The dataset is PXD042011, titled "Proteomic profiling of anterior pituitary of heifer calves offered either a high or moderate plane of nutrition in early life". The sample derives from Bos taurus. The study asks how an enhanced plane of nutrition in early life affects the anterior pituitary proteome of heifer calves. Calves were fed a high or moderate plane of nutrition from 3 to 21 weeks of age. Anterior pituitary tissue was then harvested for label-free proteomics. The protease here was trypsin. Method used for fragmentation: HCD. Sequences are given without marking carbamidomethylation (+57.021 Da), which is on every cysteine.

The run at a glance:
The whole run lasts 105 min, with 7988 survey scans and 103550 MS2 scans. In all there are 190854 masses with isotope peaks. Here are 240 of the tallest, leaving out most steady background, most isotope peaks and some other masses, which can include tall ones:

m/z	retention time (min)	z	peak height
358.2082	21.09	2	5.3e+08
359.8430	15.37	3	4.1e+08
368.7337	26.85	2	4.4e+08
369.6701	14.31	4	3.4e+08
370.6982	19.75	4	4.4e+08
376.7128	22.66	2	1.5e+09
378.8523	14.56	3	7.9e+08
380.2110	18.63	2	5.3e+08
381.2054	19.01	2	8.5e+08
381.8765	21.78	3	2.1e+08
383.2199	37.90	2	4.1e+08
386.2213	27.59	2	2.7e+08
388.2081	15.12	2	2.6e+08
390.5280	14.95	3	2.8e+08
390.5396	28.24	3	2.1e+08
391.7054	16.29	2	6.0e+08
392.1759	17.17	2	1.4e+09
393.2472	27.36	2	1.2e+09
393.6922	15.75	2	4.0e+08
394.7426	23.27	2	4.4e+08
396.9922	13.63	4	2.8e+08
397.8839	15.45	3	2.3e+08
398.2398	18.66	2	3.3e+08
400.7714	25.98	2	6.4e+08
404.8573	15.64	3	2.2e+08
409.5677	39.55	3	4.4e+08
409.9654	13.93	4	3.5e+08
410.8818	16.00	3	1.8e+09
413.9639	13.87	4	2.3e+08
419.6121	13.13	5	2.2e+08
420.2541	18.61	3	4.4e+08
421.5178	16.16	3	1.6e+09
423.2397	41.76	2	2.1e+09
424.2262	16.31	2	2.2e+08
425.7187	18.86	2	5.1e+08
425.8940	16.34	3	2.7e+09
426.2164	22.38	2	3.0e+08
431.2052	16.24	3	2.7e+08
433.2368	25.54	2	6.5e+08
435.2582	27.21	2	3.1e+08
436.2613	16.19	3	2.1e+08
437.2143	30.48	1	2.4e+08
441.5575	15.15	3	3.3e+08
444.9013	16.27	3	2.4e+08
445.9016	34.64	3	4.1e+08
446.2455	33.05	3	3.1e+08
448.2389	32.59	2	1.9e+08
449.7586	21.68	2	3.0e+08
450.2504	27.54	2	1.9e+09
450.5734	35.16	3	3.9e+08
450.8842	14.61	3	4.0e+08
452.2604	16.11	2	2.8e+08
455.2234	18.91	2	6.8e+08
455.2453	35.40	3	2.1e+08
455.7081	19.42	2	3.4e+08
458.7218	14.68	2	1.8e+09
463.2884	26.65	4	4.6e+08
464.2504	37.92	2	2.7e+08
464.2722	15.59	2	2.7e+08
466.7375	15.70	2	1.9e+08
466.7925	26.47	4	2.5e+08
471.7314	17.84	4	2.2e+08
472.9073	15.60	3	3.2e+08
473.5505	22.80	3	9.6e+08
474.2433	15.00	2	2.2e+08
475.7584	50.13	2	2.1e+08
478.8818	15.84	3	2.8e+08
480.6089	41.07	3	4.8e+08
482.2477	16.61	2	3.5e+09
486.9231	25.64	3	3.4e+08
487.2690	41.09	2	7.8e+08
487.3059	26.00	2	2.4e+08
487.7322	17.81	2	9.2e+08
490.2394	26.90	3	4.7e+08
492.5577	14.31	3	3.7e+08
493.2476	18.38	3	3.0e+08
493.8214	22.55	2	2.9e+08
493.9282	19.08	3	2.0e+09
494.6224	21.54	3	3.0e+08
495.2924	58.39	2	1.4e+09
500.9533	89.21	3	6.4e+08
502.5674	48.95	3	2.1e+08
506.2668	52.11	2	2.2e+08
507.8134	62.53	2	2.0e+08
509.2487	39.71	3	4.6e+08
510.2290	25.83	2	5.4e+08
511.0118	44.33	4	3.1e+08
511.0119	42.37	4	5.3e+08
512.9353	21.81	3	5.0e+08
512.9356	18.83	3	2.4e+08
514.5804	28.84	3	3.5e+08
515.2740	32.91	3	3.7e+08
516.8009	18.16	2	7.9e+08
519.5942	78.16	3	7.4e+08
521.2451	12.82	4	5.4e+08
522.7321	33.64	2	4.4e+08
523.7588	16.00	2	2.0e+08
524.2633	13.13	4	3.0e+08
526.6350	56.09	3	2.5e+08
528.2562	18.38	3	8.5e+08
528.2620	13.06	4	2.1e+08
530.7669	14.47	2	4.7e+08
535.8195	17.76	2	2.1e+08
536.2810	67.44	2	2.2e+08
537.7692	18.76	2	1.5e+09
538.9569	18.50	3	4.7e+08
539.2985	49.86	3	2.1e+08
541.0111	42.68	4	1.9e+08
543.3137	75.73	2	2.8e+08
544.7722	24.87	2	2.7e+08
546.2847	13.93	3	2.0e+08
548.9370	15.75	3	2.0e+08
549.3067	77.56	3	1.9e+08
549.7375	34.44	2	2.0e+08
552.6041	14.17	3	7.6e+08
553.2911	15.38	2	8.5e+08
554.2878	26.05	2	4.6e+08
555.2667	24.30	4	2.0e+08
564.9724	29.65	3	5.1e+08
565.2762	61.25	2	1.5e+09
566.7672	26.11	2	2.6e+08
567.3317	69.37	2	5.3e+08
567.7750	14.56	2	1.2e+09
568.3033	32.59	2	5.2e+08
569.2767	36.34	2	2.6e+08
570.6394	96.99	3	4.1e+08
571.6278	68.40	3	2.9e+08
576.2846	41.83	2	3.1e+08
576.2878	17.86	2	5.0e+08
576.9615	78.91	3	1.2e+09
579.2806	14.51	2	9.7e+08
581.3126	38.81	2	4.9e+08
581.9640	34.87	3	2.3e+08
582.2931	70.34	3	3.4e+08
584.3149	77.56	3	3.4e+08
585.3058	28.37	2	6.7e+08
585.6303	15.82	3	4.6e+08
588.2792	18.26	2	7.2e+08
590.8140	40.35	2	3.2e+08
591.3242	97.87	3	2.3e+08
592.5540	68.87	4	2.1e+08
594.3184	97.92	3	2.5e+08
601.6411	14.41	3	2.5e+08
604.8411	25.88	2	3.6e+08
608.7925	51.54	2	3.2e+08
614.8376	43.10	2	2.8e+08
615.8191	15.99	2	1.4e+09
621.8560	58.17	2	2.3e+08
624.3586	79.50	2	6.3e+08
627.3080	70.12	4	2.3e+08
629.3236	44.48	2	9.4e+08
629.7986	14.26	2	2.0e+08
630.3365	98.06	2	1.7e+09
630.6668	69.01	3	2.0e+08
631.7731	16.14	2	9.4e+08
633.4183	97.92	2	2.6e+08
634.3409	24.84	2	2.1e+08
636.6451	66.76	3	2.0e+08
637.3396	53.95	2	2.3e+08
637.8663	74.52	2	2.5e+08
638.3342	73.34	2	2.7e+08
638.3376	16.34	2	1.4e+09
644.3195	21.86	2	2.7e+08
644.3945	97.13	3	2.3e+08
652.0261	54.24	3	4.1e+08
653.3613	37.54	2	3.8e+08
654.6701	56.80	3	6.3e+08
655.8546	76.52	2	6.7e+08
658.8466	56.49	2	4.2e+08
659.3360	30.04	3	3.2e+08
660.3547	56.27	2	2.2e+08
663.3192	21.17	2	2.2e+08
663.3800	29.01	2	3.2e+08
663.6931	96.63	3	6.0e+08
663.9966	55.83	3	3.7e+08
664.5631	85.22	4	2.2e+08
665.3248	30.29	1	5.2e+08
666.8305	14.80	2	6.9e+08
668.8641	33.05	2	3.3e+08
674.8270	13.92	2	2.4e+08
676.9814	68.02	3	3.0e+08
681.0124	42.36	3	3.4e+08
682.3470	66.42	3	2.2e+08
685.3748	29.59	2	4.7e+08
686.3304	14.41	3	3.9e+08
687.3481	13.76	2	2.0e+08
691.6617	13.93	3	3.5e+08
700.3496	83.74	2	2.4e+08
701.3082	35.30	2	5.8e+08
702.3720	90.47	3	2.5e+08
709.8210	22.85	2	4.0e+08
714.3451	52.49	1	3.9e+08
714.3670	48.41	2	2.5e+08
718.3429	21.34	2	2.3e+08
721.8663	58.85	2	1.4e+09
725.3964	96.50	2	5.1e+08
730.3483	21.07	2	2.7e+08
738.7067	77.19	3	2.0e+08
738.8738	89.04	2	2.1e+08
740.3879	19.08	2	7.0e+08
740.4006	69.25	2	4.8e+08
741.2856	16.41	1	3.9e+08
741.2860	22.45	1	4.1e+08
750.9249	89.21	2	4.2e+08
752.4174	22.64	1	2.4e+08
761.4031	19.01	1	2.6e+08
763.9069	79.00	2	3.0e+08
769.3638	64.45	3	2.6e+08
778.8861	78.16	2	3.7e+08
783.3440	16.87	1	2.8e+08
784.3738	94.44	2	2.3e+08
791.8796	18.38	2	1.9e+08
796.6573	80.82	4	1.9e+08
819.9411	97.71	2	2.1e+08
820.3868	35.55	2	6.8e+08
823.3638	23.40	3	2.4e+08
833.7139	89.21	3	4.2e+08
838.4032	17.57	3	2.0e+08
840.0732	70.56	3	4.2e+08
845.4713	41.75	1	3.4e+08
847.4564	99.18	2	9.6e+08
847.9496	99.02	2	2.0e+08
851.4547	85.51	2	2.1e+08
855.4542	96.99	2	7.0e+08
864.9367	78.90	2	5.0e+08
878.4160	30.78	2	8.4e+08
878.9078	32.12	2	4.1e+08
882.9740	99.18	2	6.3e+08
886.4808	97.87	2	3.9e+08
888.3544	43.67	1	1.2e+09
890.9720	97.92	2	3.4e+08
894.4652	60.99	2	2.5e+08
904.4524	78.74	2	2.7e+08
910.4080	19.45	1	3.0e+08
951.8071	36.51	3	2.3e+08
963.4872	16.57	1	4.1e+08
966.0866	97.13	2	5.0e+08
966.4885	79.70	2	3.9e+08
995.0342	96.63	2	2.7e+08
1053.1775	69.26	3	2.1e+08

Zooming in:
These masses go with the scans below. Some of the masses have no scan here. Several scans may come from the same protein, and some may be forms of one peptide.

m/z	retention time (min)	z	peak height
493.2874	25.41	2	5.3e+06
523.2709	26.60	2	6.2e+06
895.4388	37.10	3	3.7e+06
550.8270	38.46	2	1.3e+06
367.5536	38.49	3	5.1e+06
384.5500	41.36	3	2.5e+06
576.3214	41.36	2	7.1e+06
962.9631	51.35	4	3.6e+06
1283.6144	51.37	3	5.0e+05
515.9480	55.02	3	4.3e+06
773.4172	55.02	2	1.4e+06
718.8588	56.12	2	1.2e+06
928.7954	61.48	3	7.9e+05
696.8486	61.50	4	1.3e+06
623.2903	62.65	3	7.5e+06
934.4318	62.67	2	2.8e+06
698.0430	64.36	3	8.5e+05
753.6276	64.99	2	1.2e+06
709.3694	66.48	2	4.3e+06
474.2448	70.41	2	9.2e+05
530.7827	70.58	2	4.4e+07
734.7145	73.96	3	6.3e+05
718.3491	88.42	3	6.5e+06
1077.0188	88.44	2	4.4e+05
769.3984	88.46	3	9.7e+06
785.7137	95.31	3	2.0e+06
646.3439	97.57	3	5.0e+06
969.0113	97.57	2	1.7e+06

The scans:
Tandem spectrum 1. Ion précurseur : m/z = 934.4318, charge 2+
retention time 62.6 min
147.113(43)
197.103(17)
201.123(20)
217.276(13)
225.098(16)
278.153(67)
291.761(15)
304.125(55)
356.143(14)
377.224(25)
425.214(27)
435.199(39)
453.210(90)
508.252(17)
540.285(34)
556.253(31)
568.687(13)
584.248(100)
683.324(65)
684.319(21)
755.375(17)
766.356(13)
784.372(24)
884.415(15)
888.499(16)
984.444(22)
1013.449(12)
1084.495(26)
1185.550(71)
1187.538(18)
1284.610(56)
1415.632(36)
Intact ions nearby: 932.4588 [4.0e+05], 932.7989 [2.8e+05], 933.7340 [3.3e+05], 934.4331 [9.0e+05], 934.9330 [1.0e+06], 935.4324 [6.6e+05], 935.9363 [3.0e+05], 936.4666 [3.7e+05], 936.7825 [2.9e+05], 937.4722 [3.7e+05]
Peak assignments:
* 147.113 = y1+
* 278.153 = y2+
* 377.224 = y3+
* 540.285 = y4+
* 755.375 = y6+
* 884.415 = y7+
* 1013.449 = y8+
* 1084.495 = y9+
* 1185.550 = y10+
* 1284.610 = y11+
* 1415.632 = y12+
* 453.210 = b4+
* 584.248 = b5+
* 683.324 = b6+
* 784.372 = b7+
* 984.444 = b9+
* 435.199 = b4-H2O+
* 766.356 = b7-H2O+
* 201.123 = a2+
* 425.214 = a4+
* 556.253 = a5+
* 197.103 = int. SH-CO
* 225.098 = int. SH
Leading candidate: DLSHMVTAEESQYVMK (0.99)
Protein: Serpin family I member 1 (SERPINI1, E1BCA5)

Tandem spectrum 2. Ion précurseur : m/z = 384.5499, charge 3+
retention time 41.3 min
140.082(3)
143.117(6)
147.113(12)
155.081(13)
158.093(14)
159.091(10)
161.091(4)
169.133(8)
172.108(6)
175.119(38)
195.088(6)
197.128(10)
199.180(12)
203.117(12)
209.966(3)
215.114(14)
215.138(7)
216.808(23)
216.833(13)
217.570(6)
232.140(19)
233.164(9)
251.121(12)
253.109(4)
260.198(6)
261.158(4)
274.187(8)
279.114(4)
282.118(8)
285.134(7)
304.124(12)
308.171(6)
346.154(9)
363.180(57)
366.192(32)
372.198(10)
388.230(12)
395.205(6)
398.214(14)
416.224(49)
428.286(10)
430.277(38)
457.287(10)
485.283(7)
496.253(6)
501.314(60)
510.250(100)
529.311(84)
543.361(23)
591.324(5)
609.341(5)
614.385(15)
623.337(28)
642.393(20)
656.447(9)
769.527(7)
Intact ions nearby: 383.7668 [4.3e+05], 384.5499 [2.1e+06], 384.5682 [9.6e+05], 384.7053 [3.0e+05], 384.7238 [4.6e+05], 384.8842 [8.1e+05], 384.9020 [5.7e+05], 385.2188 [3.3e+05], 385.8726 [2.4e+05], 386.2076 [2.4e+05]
Peak assignments:
* 175.119 = y1+
* 232.140 = y2+
* 363.180 = y3+
* 510.250 = y4+
* 623.337 = y5+
* 158.093 = b3++
* 416.224 = b4+
* 529.311 = b5+
* 642.393 = b6+
* 215.114 = y2-NH3+
* 346.154 = y3-NH3+
* 398.214 = b4-H2O+
* 388.230 = a4+
* 501.314 = a5+
* 197.128 = int. TI-H2O
* 215.138 = int. TI
* 233.164 = int. LF-CO
* 251.121 = int. FM-CO
* 261.158 = int. LF
* 279.114 = int. FM
Leading candidate: RTGTILFMGR (0.99)
Protein: Serpin family I member 1 (SERPINI1, E1BCA5)

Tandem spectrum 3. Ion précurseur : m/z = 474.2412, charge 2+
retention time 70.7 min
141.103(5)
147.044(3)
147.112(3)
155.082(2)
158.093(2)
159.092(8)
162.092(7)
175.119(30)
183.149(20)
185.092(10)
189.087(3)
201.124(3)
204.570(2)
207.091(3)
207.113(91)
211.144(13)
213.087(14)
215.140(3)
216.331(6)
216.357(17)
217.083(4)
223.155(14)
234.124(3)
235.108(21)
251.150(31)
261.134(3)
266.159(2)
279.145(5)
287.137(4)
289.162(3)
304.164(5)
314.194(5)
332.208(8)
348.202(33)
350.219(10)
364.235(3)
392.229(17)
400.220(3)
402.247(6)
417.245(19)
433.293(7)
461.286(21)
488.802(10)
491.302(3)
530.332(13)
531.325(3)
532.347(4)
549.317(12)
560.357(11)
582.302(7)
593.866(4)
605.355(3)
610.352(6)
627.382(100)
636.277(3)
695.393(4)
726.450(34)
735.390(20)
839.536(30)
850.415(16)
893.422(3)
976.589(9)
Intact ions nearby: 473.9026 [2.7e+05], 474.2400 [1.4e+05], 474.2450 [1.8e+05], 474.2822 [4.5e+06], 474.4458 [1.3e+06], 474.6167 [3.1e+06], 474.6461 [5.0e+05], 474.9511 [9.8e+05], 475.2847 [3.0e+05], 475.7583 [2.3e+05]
Peak assignments:
* 175.119 = y1+
* 289.162 = y2+
* 402.247 = y3+
* 549.317 = y4+
* 735.390 = y5+
* 850.415 = y6+
* 213.087 = b2+
* 158.093 = y1-NH3+
* 185.092 = a2+
* 159.092 = W immonium
Leading candidate: PDWFLNR (0.99)
Protein: Small ribosomal subunit protein uS13 (RPS18, Q3T0R1)

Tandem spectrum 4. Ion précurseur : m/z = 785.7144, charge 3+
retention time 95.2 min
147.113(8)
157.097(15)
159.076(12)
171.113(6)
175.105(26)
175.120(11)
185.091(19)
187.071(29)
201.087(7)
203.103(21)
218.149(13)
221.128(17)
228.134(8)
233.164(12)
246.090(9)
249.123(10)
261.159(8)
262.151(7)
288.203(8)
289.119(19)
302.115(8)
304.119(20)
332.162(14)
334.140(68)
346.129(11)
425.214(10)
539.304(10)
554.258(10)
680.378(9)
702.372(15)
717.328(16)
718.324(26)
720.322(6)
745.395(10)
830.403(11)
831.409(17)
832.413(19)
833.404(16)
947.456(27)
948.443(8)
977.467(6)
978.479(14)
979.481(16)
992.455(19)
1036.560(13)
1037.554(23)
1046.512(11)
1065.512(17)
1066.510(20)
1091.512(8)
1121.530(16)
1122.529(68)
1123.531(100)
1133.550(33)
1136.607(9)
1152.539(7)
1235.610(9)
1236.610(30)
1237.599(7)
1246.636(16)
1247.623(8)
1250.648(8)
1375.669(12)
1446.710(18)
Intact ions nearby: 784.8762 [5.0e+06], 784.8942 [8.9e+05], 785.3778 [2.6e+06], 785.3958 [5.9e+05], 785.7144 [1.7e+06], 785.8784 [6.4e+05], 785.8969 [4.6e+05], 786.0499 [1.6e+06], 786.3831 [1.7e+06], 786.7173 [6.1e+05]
Peak assignments:
* 175.120 = y1+
* 288.203 = y2+
* 539.304 = y4+
* 702.372 = y5+
* 833.404 = y6+
* 947.456 = y7+
* 1046.512 = y8+
* 1133.550 = y9+
* 1246.636 = y10+
* 1375.669 = y11+
* 1446.710 = y12+
* 203.103 = b2+
* 185.091 = b2-H2O+
* 332.162 = b3-H2O+
* 175.105 = a2+
Leading candidate: TTFTDETIAELSVNMYNHLR (0.99)
Protein: Serpin family I member 1 (SERPINI1, E1BCA5)

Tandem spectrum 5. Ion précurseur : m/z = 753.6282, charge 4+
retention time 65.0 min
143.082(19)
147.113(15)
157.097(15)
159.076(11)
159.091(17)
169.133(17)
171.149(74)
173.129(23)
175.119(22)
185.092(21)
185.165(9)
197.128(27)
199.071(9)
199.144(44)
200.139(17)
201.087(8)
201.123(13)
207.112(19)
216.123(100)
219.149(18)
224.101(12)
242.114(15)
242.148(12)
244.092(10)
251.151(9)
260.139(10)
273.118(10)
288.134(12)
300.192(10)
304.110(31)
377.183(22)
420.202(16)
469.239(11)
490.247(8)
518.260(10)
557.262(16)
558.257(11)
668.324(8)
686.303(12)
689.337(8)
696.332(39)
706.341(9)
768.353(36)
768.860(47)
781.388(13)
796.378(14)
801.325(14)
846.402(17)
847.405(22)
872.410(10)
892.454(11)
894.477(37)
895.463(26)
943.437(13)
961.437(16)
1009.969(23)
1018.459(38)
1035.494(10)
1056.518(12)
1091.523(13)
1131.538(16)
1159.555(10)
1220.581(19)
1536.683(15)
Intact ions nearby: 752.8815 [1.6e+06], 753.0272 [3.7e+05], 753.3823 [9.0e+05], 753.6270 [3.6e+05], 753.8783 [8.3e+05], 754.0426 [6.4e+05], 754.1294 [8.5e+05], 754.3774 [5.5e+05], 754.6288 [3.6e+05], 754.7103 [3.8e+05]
Peak assignments:
* 175.119 = y1+
* 420.202 = y4+
* 557.262 = y5+
* 686.303 = y6+
* 961.437 = y8+
* 1018.459 = y9+
* 1131.538 = y10+
* 768.353 = y14++
* 706.341 = y20+++
* 199.144 = b2+
* 300.192 = b3+
* 781.388 = b7+
* 894.477 = b8+
* 171.149 = a2+
* 224.101 = int. PSG-H2O
* 242.114 = int. PSG
* 273.118 = int. SAN
* 469.239 = int. PVSAN
* 518.260 = int. PSGYL
* 768.860 = y14++ isotope
Leading candidate: VVTSEQHIPVSANLPSGYLGFQEHGMGR selected as M+1 (0.90)
Protein: Dedicator of cytokinesis 9 (DOCK9, A0AAA9SXQ9)

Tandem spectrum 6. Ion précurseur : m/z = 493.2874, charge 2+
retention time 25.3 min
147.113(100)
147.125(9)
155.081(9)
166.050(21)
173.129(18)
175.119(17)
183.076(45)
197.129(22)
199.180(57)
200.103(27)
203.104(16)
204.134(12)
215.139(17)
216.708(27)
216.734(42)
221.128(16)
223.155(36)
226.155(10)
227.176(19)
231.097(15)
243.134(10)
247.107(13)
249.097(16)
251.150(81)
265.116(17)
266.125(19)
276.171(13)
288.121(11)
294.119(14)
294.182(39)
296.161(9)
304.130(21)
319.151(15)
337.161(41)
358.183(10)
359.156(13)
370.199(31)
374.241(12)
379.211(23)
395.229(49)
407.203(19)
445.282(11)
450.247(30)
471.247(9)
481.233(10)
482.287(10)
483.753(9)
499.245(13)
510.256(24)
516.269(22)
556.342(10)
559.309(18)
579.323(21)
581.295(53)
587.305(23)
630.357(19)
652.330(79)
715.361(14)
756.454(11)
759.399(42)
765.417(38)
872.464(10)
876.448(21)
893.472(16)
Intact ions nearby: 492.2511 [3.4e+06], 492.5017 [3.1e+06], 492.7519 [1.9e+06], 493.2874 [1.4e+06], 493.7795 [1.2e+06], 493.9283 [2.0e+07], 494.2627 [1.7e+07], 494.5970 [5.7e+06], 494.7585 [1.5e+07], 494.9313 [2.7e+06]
Peak assignments:
* 147.113 = y1+
* 204.134 = y2+
* 374.241 = y4+
* 445.282 = y5+
* 630.357 = y7+
* 759.399 = y8+
* 227.176 = b2+
* 395.229 = b4-H2O+
* 652.330 = b7-NH3+
* 765.417 = b8-NH3+
* 199.180 = a2+
Leading candidate: LLEGQAGLGK (0.99)
Protein: EMILIN-1 (EMILIN1, E1BLS8)
Looks chimeric with: AQHLHQLAADTFK [z=3] - b2+ 200.103, y2+ 294.182, b3+ 337.161, b4+ 450.247, y4+ 510.256, y5+ 581.295, b5+ 587.305, b6+ 715.361, y8+ 893.472

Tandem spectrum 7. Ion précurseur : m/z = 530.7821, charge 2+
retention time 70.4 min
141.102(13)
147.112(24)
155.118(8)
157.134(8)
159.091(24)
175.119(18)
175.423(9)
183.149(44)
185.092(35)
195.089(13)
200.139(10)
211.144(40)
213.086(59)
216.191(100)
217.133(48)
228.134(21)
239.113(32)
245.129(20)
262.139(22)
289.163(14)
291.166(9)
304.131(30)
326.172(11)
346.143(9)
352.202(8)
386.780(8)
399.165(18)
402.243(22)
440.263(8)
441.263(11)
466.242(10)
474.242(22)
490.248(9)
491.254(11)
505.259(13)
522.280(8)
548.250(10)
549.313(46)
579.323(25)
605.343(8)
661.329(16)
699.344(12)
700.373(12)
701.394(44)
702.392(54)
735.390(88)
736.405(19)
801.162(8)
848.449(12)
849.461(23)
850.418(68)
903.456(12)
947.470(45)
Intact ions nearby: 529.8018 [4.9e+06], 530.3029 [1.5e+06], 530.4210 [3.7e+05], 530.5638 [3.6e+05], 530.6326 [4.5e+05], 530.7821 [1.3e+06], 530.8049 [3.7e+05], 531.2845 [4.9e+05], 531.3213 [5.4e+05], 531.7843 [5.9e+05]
Compared with scan 3, the neutral mass is about 113.08 Da heavier. Shared peaks include that scan's y1+, y2+, y3+, y4+, y5+ and y6+. Moved by the same mass: scan 3's b2+ to 326.172 (b3+ here).
Peak assignments:
* 175.119 = y1+
* 289.163 = y2+
* 402.243 = y3+
* 549.313 = y4+
* 735.390 = y5+
* 850.418 = y6+
* 947.470 = y7+
* 474.242 = y7++
* 211.144 = b2+
* 326.172 = b3+
* 183.149 = a2+
* 399.165 = int. PDW
* 159.091 = W immonium
Leading candidate: IPDWFLNR (0.99)
Protein: Small ribosomal subunit protein uS13 (RPS18, Q3T0R1)

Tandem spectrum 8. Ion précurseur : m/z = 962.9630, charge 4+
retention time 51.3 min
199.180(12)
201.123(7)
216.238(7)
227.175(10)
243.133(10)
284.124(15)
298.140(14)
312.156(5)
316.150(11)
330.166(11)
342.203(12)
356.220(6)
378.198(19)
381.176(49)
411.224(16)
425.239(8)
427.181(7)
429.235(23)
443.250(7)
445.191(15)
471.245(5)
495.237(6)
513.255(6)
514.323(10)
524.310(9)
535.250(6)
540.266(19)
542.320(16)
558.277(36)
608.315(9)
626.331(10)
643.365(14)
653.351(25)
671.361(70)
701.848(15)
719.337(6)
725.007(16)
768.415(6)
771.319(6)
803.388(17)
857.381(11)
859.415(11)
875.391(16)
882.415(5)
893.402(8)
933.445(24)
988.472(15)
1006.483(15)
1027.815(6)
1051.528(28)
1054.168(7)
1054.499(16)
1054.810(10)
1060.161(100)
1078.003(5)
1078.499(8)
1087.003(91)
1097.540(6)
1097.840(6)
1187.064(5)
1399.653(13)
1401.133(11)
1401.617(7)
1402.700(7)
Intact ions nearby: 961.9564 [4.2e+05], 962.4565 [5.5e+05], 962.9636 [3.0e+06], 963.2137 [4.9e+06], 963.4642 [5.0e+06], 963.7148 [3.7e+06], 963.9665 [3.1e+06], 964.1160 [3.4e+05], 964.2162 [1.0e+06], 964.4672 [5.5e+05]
Peak assignments:
* 378.198 = y4+
* 803.388 = y9+
* 1402.700 = y14+
* 701.848 = y14++
* 859.415 = y17++
* 1087.003 = y21++
* 725.007 = y21+++
* 1187.064 = y23++
* 1399.653 = y28++
* 933.445 = y28+++
* 1027.815 = y31+++
* 1060.161 = y32+++
* 227.175 = b2+
* 342.203 = b3+
* 429.235 = b4+
* 542.320 = b5+
* 671.361 = b6+
* 768.415 = b7+
* 1051.528 = b10+
* 1078.003 = y21-H2O++
* 1078.499 = y21-NH3++
* 411.224 = b4-H2O+
* 524.310 = b5-H2O+
* 653.351 = b6-H2O+
* 199.180 = a2+
* 514.323 = a5+
* 643.365 = a6+
* 201.123 = int. SL
* 243.133 = int. LE
* 284.124 = int. PGE
* 298.140 = int. LDS-H2O
* 312.156 = int. SLE-H2O
* 316.150 = int. LDS
* 330.166 = int. SLE
* 381.176 = int. EPPG
* 445.191 = int. DSLE
* 535.250 = int. PPGEPG
Leading candidate: LLDSLEPPGEPGPSSSIPENDTVDGREEKPAAADSSGK (0.90)
Protein: Trafficking from ER to golgi regulator (TFG, A0A3Q1LKM6)

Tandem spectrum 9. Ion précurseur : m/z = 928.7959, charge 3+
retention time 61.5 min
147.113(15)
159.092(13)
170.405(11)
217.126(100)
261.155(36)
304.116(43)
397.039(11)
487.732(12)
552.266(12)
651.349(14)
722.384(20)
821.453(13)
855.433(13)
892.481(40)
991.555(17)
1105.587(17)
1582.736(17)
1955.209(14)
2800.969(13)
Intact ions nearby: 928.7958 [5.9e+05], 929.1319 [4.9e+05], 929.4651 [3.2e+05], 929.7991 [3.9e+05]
Peak assignments:
* 147.113 = y1+
* 261.155 = y2+
* 651.349 = y5+
* 722.384 = y6+
* 821.453 = y7+
* 892.481 = y8+
* 991.555 = y9+
* 1105.587 = y10+
* 552.266 = b9++
Leading candidate: KYFNAEVNHVDFSQNVAVANYINK (0.90)
Protein: Serpin family I member 1 (SERPINI1, E1BCA5)

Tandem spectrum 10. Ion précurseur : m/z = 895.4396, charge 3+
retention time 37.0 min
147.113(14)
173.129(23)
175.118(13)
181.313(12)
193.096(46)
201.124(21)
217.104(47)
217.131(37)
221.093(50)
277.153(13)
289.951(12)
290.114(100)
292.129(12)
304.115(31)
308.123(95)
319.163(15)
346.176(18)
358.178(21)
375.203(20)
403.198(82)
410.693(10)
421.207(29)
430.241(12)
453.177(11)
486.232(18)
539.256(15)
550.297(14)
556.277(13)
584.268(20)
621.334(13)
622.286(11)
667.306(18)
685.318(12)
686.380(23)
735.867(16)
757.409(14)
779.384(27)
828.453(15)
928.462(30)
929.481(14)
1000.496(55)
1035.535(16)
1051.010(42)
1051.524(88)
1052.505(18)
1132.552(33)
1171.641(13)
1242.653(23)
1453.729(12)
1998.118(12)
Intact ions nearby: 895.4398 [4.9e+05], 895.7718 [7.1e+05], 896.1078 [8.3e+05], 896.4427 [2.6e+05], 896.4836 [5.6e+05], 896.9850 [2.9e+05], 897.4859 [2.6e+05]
Peak assignments:
* 175.118 = y1+
* 430.241 = y4+
* 735.867 = y15++
* 779.384 = y16++
* 928.462 = y20++
* 1000.496 = y22++
* 1051.010 = y23++
* 1132.552 = y24++
* 221.093 = b2+
* 308.123 = b3+
* 421.207 = b4+
* 584.268 = b5+
* 685.318 = b6+
* 1453.729 = y15-NH3+
* 290.114 = b3-H2O+
* 403.198 = b4-H2O+
* 667.306 = b6-H2O+
* 193.096 = a2+
* 556.277 = a5+
* 173.129 = int. SL-CO
* 201.124 = int. SL
* 277.153 = int. LY
Leading candidate: GYSLYTGSGGALSSGGTQAQSAPRPASR (0.90)
Protein: EMILIN-1 (EMILIN1, E1BLS8)

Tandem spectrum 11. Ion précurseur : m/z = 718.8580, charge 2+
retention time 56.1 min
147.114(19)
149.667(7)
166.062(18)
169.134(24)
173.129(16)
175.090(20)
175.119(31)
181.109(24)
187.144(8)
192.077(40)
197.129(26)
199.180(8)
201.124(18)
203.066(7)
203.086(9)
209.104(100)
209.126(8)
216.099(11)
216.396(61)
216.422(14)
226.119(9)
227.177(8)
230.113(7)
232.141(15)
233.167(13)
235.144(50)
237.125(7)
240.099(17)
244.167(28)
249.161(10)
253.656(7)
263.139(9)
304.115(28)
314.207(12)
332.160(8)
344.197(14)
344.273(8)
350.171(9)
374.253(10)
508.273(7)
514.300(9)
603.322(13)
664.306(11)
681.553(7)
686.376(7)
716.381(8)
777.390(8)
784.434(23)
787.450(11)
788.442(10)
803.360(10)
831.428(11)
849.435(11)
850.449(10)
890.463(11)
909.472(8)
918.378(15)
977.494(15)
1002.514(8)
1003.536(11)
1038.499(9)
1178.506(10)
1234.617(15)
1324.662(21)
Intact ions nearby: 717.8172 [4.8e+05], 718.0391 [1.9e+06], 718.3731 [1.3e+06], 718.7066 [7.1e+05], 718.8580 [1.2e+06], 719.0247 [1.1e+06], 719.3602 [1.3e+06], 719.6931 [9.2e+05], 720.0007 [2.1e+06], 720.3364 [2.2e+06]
Peak assignments:
* 147.114 = y1+
* 244.167 = y2+
* 686.376 = y6+
* 849.435 = y7+
* 977.494 = y8+
* 203.086 = b2+
* 831.428 = y7-H2O+
* 175.090 = a2+
Leading candidate: MASGLQYLEEAPK (0.90)
Protein: Trafficking protein particle complex subunit 6A (TRAPPC6A, Q3T086)

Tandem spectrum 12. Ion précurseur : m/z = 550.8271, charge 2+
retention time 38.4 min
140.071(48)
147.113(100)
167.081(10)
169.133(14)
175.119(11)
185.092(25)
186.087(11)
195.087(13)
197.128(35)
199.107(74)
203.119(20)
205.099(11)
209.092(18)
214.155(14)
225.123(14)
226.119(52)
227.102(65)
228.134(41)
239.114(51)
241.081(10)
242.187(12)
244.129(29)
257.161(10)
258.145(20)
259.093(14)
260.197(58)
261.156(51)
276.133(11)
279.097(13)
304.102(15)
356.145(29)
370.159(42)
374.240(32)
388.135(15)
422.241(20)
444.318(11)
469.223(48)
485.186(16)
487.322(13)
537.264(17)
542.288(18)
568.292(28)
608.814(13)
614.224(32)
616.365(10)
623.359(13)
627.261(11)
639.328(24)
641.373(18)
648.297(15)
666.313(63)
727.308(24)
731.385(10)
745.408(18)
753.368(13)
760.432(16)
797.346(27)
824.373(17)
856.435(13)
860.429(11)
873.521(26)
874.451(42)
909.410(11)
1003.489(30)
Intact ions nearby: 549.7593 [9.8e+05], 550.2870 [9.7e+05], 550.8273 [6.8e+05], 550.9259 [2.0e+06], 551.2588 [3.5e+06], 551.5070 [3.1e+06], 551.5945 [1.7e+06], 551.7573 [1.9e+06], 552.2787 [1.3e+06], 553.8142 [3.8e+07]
Peak assignments:
* 147.113 = y1+
* 760.432 = y6+
* 873.521 = y7+
* 228.134 = b2+
Leading candidate: VQILEGWKK (0.90)
Protein: NAD(P)H dehydrogenase [quinone] 1 (NQO1, A0AAA9TJ11)
Looks chimeric with: THMVVANTMEDFQK [z=3] - b2+ 239.114, y3+ 422.241, b4+ 469.223, y4+ 537.264, b5+ 568.292, b6+ 639.328, y5+ 666.313, b7+ 753.368, y6+ 797.346

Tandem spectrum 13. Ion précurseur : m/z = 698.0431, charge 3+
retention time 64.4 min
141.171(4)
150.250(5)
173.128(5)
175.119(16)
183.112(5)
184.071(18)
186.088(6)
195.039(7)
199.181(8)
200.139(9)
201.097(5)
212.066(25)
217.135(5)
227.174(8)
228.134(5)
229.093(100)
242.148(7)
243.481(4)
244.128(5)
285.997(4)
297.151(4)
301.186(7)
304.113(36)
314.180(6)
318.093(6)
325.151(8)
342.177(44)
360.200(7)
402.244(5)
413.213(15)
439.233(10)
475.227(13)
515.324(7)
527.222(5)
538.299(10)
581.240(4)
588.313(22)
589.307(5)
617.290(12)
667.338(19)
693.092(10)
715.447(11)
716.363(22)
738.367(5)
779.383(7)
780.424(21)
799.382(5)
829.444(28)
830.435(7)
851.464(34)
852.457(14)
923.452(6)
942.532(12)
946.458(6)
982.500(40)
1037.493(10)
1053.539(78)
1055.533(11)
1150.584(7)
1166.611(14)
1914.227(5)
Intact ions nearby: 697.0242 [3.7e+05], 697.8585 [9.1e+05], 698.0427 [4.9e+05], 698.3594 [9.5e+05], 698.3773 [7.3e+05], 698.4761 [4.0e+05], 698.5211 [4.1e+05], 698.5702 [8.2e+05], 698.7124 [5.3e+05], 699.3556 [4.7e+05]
Peak assignments:
* 175.119 = y1+
* 360.200 = y3+
* 475.227 = y4+
* 588.313 = y5+
* 716.363 = y6+
* 829.444 = y7+
* 942.532 = y8+
* 738.367 = b7+
* 923.452 = b9+
* 1037.493 = b10+
* 1150.584 = b11+
Leading candidate: IHTATVDNANLLLQIDNAR (0.99)
Protein: Keratin, type I cytoskeletal 17 (KRT17, A1L595) (or a close relative)
Looks chimeric with: NNIAMALEVTYR [z=2] - b2+ 229.093, b3+ 342.177, b4+ 413.213, y4+ 538.299, y5+ 667.338, y6+ 780.424, y7+ 851.464, y8+ 982.500, y9+ 1053.539, y10+ 1166.611

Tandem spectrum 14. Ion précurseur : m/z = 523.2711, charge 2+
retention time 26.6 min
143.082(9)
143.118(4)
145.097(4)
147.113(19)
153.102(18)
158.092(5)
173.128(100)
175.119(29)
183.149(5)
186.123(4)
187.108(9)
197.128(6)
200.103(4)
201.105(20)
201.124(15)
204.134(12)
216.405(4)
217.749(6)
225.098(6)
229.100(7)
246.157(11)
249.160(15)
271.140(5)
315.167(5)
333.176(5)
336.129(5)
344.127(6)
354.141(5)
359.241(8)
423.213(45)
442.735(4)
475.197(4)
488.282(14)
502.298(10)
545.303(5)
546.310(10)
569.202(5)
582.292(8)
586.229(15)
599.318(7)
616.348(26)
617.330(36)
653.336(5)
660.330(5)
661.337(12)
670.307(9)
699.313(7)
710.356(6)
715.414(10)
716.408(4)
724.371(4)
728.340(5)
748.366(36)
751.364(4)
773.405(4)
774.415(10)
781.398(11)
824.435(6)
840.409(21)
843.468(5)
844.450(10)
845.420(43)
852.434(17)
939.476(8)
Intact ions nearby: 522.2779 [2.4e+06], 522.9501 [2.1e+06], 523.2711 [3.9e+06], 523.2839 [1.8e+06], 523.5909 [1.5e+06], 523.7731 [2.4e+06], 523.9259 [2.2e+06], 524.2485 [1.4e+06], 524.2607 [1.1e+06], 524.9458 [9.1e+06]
Peak assignments:
* 147.113 = y1+
* 502.298 = y4+
* 617.330 = y5+
* 748.366 = y6+
* 845.420 = y7+
* 423.213 = y7++
* 201.124 = b2+
* 599.318 = y5-H2O+
* 173.128 = a2+
* 344.127 = int. PMD
* 586.229 = int. PMDNQ
* 699.313 = int. PMDNQI
Leading candidate: SIPMDNQIK (0.99)
Protein: NAD(P)H dehydrogenase [quinone] 1 (NQO1, A0AAA9TJ11)
Looks chimeric with: IYESHVGISSYEGK [z=3] - y2+ 204.134, y3+ 333.176, y6+ 670.307, y8+ 840.409, y9+ 939.476

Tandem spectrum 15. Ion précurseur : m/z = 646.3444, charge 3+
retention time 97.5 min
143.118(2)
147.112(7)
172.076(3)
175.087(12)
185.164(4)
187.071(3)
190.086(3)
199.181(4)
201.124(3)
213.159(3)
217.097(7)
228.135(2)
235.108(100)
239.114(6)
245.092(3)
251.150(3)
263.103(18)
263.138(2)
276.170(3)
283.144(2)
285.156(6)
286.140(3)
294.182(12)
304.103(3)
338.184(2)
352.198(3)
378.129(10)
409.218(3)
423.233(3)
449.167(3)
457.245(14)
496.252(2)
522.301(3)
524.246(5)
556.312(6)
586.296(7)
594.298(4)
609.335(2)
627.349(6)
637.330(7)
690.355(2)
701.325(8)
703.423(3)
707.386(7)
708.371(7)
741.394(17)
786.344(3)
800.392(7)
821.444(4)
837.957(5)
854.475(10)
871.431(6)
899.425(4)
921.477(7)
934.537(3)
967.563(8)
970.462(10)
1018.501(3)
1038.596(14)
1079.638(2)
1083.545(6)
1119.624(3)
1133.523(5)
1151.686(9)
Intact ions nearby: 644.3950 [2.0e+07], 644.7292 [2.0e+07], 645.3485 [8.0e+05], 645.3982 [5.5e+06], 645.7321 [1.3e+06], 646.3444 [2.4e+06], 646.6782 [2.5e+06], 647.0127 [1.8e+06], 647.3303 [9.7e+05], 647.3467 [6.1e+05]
Peak assignments:
* 147.112 = y1+
* 294.182 = y2+
* 457.245 = y3+
* 556.312 = y4+
* 627.349 = y5+
* 741.394 = y6+
* 854.475 = y7+
* 967.563 = y8+
* 1038.596 = y9+
* 1151.686 = y10+
* 837.957 = y15++
* 263.103 = b2+
* 378.129 = b3+
* 449.167 = b4+
* 786.344 = b7+
* 899.425 = b8+
* 970.462 = b9+
* 1083.545 = b10+
* 276.170 = y2-H2O+
* 245.092 = b2-H2O+
* 235.108 = a2+
* 187.071 = int. DA
* 201.124 = int. VT
* 228.135 = int. IN
* 239.114 = int. TH
* 251.150 = int. HL
* 263.138 = int. VY
* 285.156 = int. NAV
* 286.140 = int. DAV
* 338.184 = int. VTH
* 352.198 = int. THL
* 409.218 = int. AVTH
Leading candidate: DFDAVTHLALINAVYFK (0.99)
Protein: Serpin family I member 1 (SERPINI1, E1BCA5)
Looks chimeric with: QRPPDLVDFAVDYFTR [z=3] - y3+ 423.233, y4+ 586.296, b5+ 594.298, y5+ 701.325, b6+ 707.386, y6+ 800.392, y7+ 871.431, b8+ 921.477, y8+ 1018.501, y9+ 1133.523

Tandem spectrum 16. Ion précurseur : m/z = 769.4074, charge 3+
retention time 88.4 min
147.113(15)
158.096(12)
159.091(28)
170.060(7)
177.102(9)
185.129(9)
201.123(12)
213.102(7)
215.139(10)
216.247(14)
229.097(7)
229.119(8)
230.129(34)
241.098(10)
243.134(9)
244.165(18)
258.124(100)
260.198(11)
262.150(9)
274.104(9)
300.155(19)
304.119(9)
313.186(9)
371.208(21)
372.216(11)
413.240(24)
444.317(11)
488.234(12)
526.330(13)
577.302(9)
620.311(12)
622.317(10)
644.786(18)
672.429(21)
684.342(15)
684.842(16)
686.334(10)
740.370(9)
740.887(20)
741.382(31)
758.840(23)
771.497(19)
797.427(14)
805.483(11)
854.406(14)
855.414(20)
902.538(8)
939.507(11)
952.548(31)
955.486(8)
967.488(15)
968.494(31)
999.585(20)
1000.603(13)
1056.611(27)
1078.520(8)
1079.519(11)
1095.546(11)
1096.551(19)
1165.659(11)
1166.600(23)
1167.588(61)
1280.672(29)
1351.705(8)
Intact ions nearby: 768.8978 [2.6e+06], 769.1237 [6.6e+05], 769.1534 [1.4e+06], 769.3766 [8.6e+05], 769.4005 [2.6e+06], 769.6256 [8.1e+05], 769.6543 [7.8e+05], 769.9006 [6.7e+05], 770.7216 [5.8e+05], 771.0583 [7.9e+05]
Peak assignments:
* 147.113 = y1+
* 939.507 = y15++
* 300.155 = b3+
* 855.414 = b15-H2O++
Leading candidate: ADLEMQIENLKEELAYLRK (0.60)
Protein: Keratin, type I cytoskeletal 17 (KRT17, A1L595) (or a close relative), if the peptide is right

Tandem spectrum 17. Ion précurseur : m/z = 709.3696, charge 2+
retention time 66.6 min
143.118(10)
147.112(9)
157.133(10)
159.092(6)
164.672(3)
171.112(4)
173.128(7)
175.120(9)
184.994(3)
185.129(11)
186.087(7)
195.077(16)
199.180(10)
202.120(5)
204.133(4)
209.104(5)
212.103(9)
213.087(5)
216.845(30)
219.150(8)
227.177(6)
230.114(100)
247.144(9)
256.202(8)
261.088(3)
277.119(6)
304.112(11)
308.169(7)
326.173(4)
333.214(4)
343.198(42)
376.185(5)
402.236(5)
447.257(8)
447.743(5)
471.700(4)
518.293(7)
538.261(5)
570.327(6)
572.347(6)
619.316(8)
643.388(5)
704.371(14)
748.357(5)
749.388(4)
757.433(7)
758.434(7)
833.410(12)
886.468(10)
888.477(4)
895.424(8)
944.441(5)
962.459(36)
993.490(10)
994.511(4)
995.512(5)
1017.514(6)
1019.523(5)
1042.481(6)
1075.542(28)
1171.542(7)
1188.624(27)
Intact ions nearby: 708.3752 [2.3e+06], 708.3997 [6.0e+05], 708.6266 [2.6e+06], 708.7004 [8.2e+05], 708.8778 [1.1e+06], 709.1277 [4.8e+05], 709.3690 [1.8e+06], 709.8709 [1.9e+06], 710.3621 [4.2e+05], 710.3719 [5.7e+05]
Peak assignments:
* 147.112 = y1+
* 333.214 = y3+
* 447.257 = y4+
* 518.293 = y5+
* 704.371 = y6+
* 833.410 = y7+
* 962.459 = y8+
* 1075.542 = y9+
* 1188.624 = y10+
* 230.114 = b2+
* 343.198 = b3+
* 944.441 = y8-H2O+
* 212.103 = b2-H2O+
* 213.087 = b2-NH3+
* 326.173 = b3-NH3+
* 202.120 = a2+
* 186.087 = int. AN
* 199.180 = int. LI-CO
* 227.177 = int. LI
* 159.092 = W immonium
Leading candidate: TQLIEEWANSVK (0.99)
Protein: Serpin family I member 1 (SERPINI1, E1BCA5)

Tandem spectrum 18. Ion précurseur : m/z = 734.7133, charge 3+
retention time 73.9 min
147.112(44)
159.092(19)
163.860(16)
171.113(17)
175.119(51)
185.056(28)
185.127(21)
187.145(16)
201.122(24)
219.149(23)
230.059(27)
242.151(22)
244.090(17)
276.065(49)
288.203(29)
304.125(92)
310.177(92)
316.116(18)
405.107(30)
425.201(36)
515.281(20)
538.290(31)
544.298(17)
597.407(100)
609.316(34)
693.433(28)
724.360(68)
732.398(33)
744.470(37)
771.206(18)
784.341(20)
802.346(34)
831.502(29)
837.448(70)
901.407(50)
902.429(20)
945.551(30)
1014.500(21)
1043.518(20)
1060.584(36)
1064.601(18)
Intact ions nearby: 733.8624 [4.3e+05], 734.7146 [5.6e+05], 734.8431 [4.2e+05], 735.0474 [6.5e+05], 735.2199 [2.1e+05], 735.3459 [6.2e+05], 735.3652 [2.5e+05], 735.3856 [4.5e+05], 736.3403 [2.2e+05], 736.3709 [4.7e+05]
Peak assignments:
* 175.119 = y1+
* 597.407 = y5+
* 744.470 = y6+
* 831.502 = y7+
* 945.551 = y8+
* 1060.584 = y9+
* 802.346 = b7+
* 901.407 = b8+
* 1014.500 = b9+
* 784.341 = b7-H2O+
Leading candidate: TNHQGTYVLQDNSFPLLVR (0.99)
Protein: Trafficking protein particle complex subunit 6A (TRAPPC6A, Q3T086)

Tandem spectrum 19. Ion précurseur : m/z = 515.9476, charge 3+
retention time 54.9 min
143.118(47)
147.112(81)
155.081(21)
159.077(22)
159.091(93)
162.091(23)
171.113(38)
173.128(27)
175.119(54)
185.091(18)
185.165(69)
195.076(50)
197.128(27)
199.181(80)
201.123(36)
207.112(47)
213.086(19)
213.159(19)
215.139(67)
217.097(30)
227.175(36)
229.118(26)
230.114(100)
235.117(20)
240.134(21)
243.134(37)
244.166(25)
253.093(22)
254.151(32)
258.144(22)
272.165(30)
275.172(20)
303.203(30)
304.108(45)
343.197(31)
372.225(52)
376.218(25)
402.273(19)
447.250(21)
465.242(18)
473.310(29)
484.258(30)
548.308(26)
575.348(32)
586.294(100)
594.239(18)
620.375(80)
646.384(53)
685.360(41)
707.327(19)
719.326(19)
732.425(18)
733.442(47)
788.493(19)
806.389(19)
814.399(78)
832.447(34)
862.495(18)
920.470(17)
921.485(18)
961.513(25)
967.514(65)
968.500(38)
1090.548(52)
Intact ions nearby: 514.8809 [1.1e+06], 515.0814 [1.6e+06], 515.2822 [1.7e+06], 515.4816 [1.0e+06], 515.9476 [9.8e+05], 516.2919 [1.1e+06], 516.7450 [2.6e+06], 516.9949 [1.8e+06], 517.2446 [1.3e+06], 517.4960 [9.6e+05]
Compared with scan 17, the neutral mass is about 128.10 Da heavier. Recurring here: that scan's b2+, b3+ and y1+. Shifted by that mass: scan 17's y4+ to 575.348 (y5+ here), y5+ to 646.384 (y6+ here), y7+ to 961.513 (y8+ here), y8+ to 1090.548 (y9+ here).
Peak assignments:
* 147.112 = y1+
* 575.348 = y5+
* 646.384 = y6+
* 961.513 = y8+
* 1090.548 = y9+
* 230.114 = b2+
* 343.197 = b3+
* 213.086 = b2-NH3+
* 159.091 = W immonium
Leading candidate: TQLIEEWANSVKK (0.99)
Protein: Serpin family I member 1 (SERPINI1, E1BCA5)
Looks chimeric with: LRNSDVEIFAVGVK [z=3] - y3+ 303.203, y4+ 402.273, y5+ 473.310, b5+ 586.294, y6+ 620.375, b6+ 685.360, b7+ 814.399

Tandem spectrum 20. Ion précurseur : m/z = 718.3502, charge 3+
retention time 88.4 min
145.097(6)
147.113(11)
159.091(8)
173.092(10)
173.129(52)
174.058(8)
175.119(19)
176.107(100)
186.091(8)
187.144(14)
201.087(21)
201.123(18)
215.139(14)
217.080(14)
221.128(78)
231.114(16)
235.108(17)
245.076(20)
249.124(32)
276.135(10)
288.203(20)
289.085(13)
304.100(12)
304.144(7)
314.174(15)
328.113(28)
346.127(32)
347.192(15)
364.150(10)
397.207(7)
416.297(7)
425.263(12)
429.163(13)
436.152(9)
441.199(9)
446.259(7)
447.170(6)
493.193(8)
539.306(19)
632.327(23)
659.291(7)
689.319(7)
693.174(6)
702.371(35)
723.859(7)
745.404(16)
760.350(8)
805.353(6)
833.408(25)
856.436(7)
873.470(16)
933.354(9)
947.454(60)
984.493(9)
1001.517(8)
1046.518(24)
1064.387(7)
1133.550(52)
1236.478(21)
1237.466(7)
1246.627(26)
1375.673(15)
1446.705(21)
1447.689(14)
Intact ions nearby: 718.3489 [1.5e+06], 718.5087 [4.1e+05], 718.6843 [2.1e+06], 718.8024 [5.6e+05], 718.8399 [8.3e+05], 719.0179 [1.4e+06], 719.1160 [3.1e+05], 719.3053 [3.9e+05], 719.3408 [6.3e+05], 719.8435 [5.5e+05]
Against scan 4, the neutral mass is about 202.09 Da lighter. Recurring here: that scan's y5+, y6+, y7+, y8+, y9+, y10+, y11+ and y12+.
Peak assignments:
* 175.119 = y1+
* 288.203 = y2+
* 425.263 = y3+
* 539.306 = y4+
* 702.371 = y5+
* 833.408 = y6+
* 947.454 = y7+
* 1046.518 = y8+
* 1133.550 = y9+
* 1246.627 = y10+
* 1375.673 = y11+
* 1446.705 = y12+
* 723.859 = y12++
* 249.124 = b2+
* 364.150 = b3+
* 493.193 = b4+
* 231.114 = b2-H2O+
* 689.319 = b6-H2O+
* 760.350 = b7-H2O+
* 221.128 = a2+
* 173.092 = int. AE-CO
* 173.129 = int. LS-CO
* 187.144 = int. TI-CO
* 201.087 = int. AE
* 201.123 = int. LS
* 215.139 = int. TI
* 217.080 = int. TD
* 245.076 = int. DE
* 328.113 = int. TDE-H2O
* 346.127 = int. TDE
* 447.170 = int. TDET
Leading candidate: FTDETIAELSVNMYNHLR (0.99)
Protein: Serpin family I member 1 (SERPINI1, E1BCA5)

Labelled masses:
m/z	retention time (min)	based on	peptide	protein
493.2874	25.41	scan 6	LLEGQAGLGK	EMILIN1
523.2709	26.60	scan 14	SIPMDNQIK	NQO1
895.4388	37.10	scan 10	GYSLYTGSGGALSSGGTQAQSAPRPASR	EMILIN1
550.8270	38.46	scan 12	VQILEGWKK	NQO1
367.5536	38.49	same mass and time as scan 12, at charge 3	VQILEGWKK	NQO1
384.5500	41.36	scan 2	RTGTILFMGR	SERPINI1
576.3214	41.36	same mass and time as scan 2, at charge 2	RTGTILFMGR	SERPINI1
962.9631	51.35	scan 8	LLDSLEPPGEPGPSSSIPENDTVDGREEKPAAADSSGK	TFG
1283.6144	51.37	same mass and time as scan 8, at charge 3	LLDSLEPPGEPGPSSSIPENDTVDGREEKPAAADSSGK	TFG
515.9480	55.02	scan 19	TQLIEEWANSVKK	SERPINI1
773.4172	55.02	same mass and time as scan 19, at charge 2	TQLIEEWANSVKK	SERPINI1
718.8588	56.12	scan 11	MASGLQYLEEAPK	TRAPPC6A
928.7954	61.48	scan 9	KYFNAEVNHVDFSQNVAVANYINK	SERPINI1
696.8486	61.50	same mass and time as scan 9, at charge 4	KYFNAEVNHVDFSQNVAVANYINK	SERPINI1
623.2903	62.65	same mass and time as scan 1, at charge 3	DLSHMVTAEESQYVMK	SERPINI1
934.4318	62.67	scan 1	DLSHMVTAEESQYVMK	SERPINI1
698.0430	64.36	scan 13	IHTATVDNANLLLQIDNAR	KRT17 (or a close relative)
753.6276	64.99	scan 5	VVTSEQHIPVSANLPSGYLGFQEHGMGR selected as M+1	DOCK9
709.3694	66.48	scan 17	TQLIEEWANSVK	SERPINI1
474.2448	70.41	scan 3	PDWFLNR	RPS18
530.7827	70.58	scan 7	IPDWFLNR	RPS18
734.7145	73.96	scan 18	TNHQGTYVLQDNSFPLLVR	TRAPPC6A
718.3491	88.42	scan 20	FTDETIAELSVNMYNHLR	SERPINI1
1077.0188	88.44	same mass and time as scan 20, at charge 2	FTDETIAELSVNMYNHLR	SERPINI1
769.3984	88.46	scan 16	ADLEMQIENLKEELAYLRK (uncertain)	KRT17 (or a close relative), if the peptide is right
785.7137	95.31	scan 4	TTFTDETIAELSVNMYNHLR	SERPINI1
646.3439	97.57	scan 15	DFDAVTHLALINAVYFK	SERPINI1
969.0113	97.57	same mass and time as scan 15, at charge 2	DFDAVTHLALINAVYFK	SERPINI1

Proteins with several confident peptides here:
- Scans 1, 2, 4, 9, 15, 17, 19 and 20: 8 peptides of Serpin family I member 1 (SERPINI1, E1BCA5). These scans cover residues 19-38, 92-107, 130-153, 171-187, 273-285 and 384-393 of its 410 residues.
- Scans 3 and 7: 2 peptides of Small ribosomal subunit protein uS13 (RPS18, Q3T0R1). These scans cover residues 79-86 of its 152 residues.
- Scans 6 and 10: 2 peptides of EMILIN-1 (EMILIN1, E1BLS8). These scans cover residues 28-55 and 789-798 of its 1026 residues.
- Scans 11 and 18: 2 peptides of Trafficking protein particle complex subunit 6A (TRAPPC6A, Q3T086). These scans cover residues 87-118 of its 159 residues.
- Scans 12 and 14: 2 peptides of NAD(P)H dehydrogenase [quinone] 1 (NQO1, A0AAA9TJ11). These scans cover residues 237-245 and 298-306 of its 309 residues.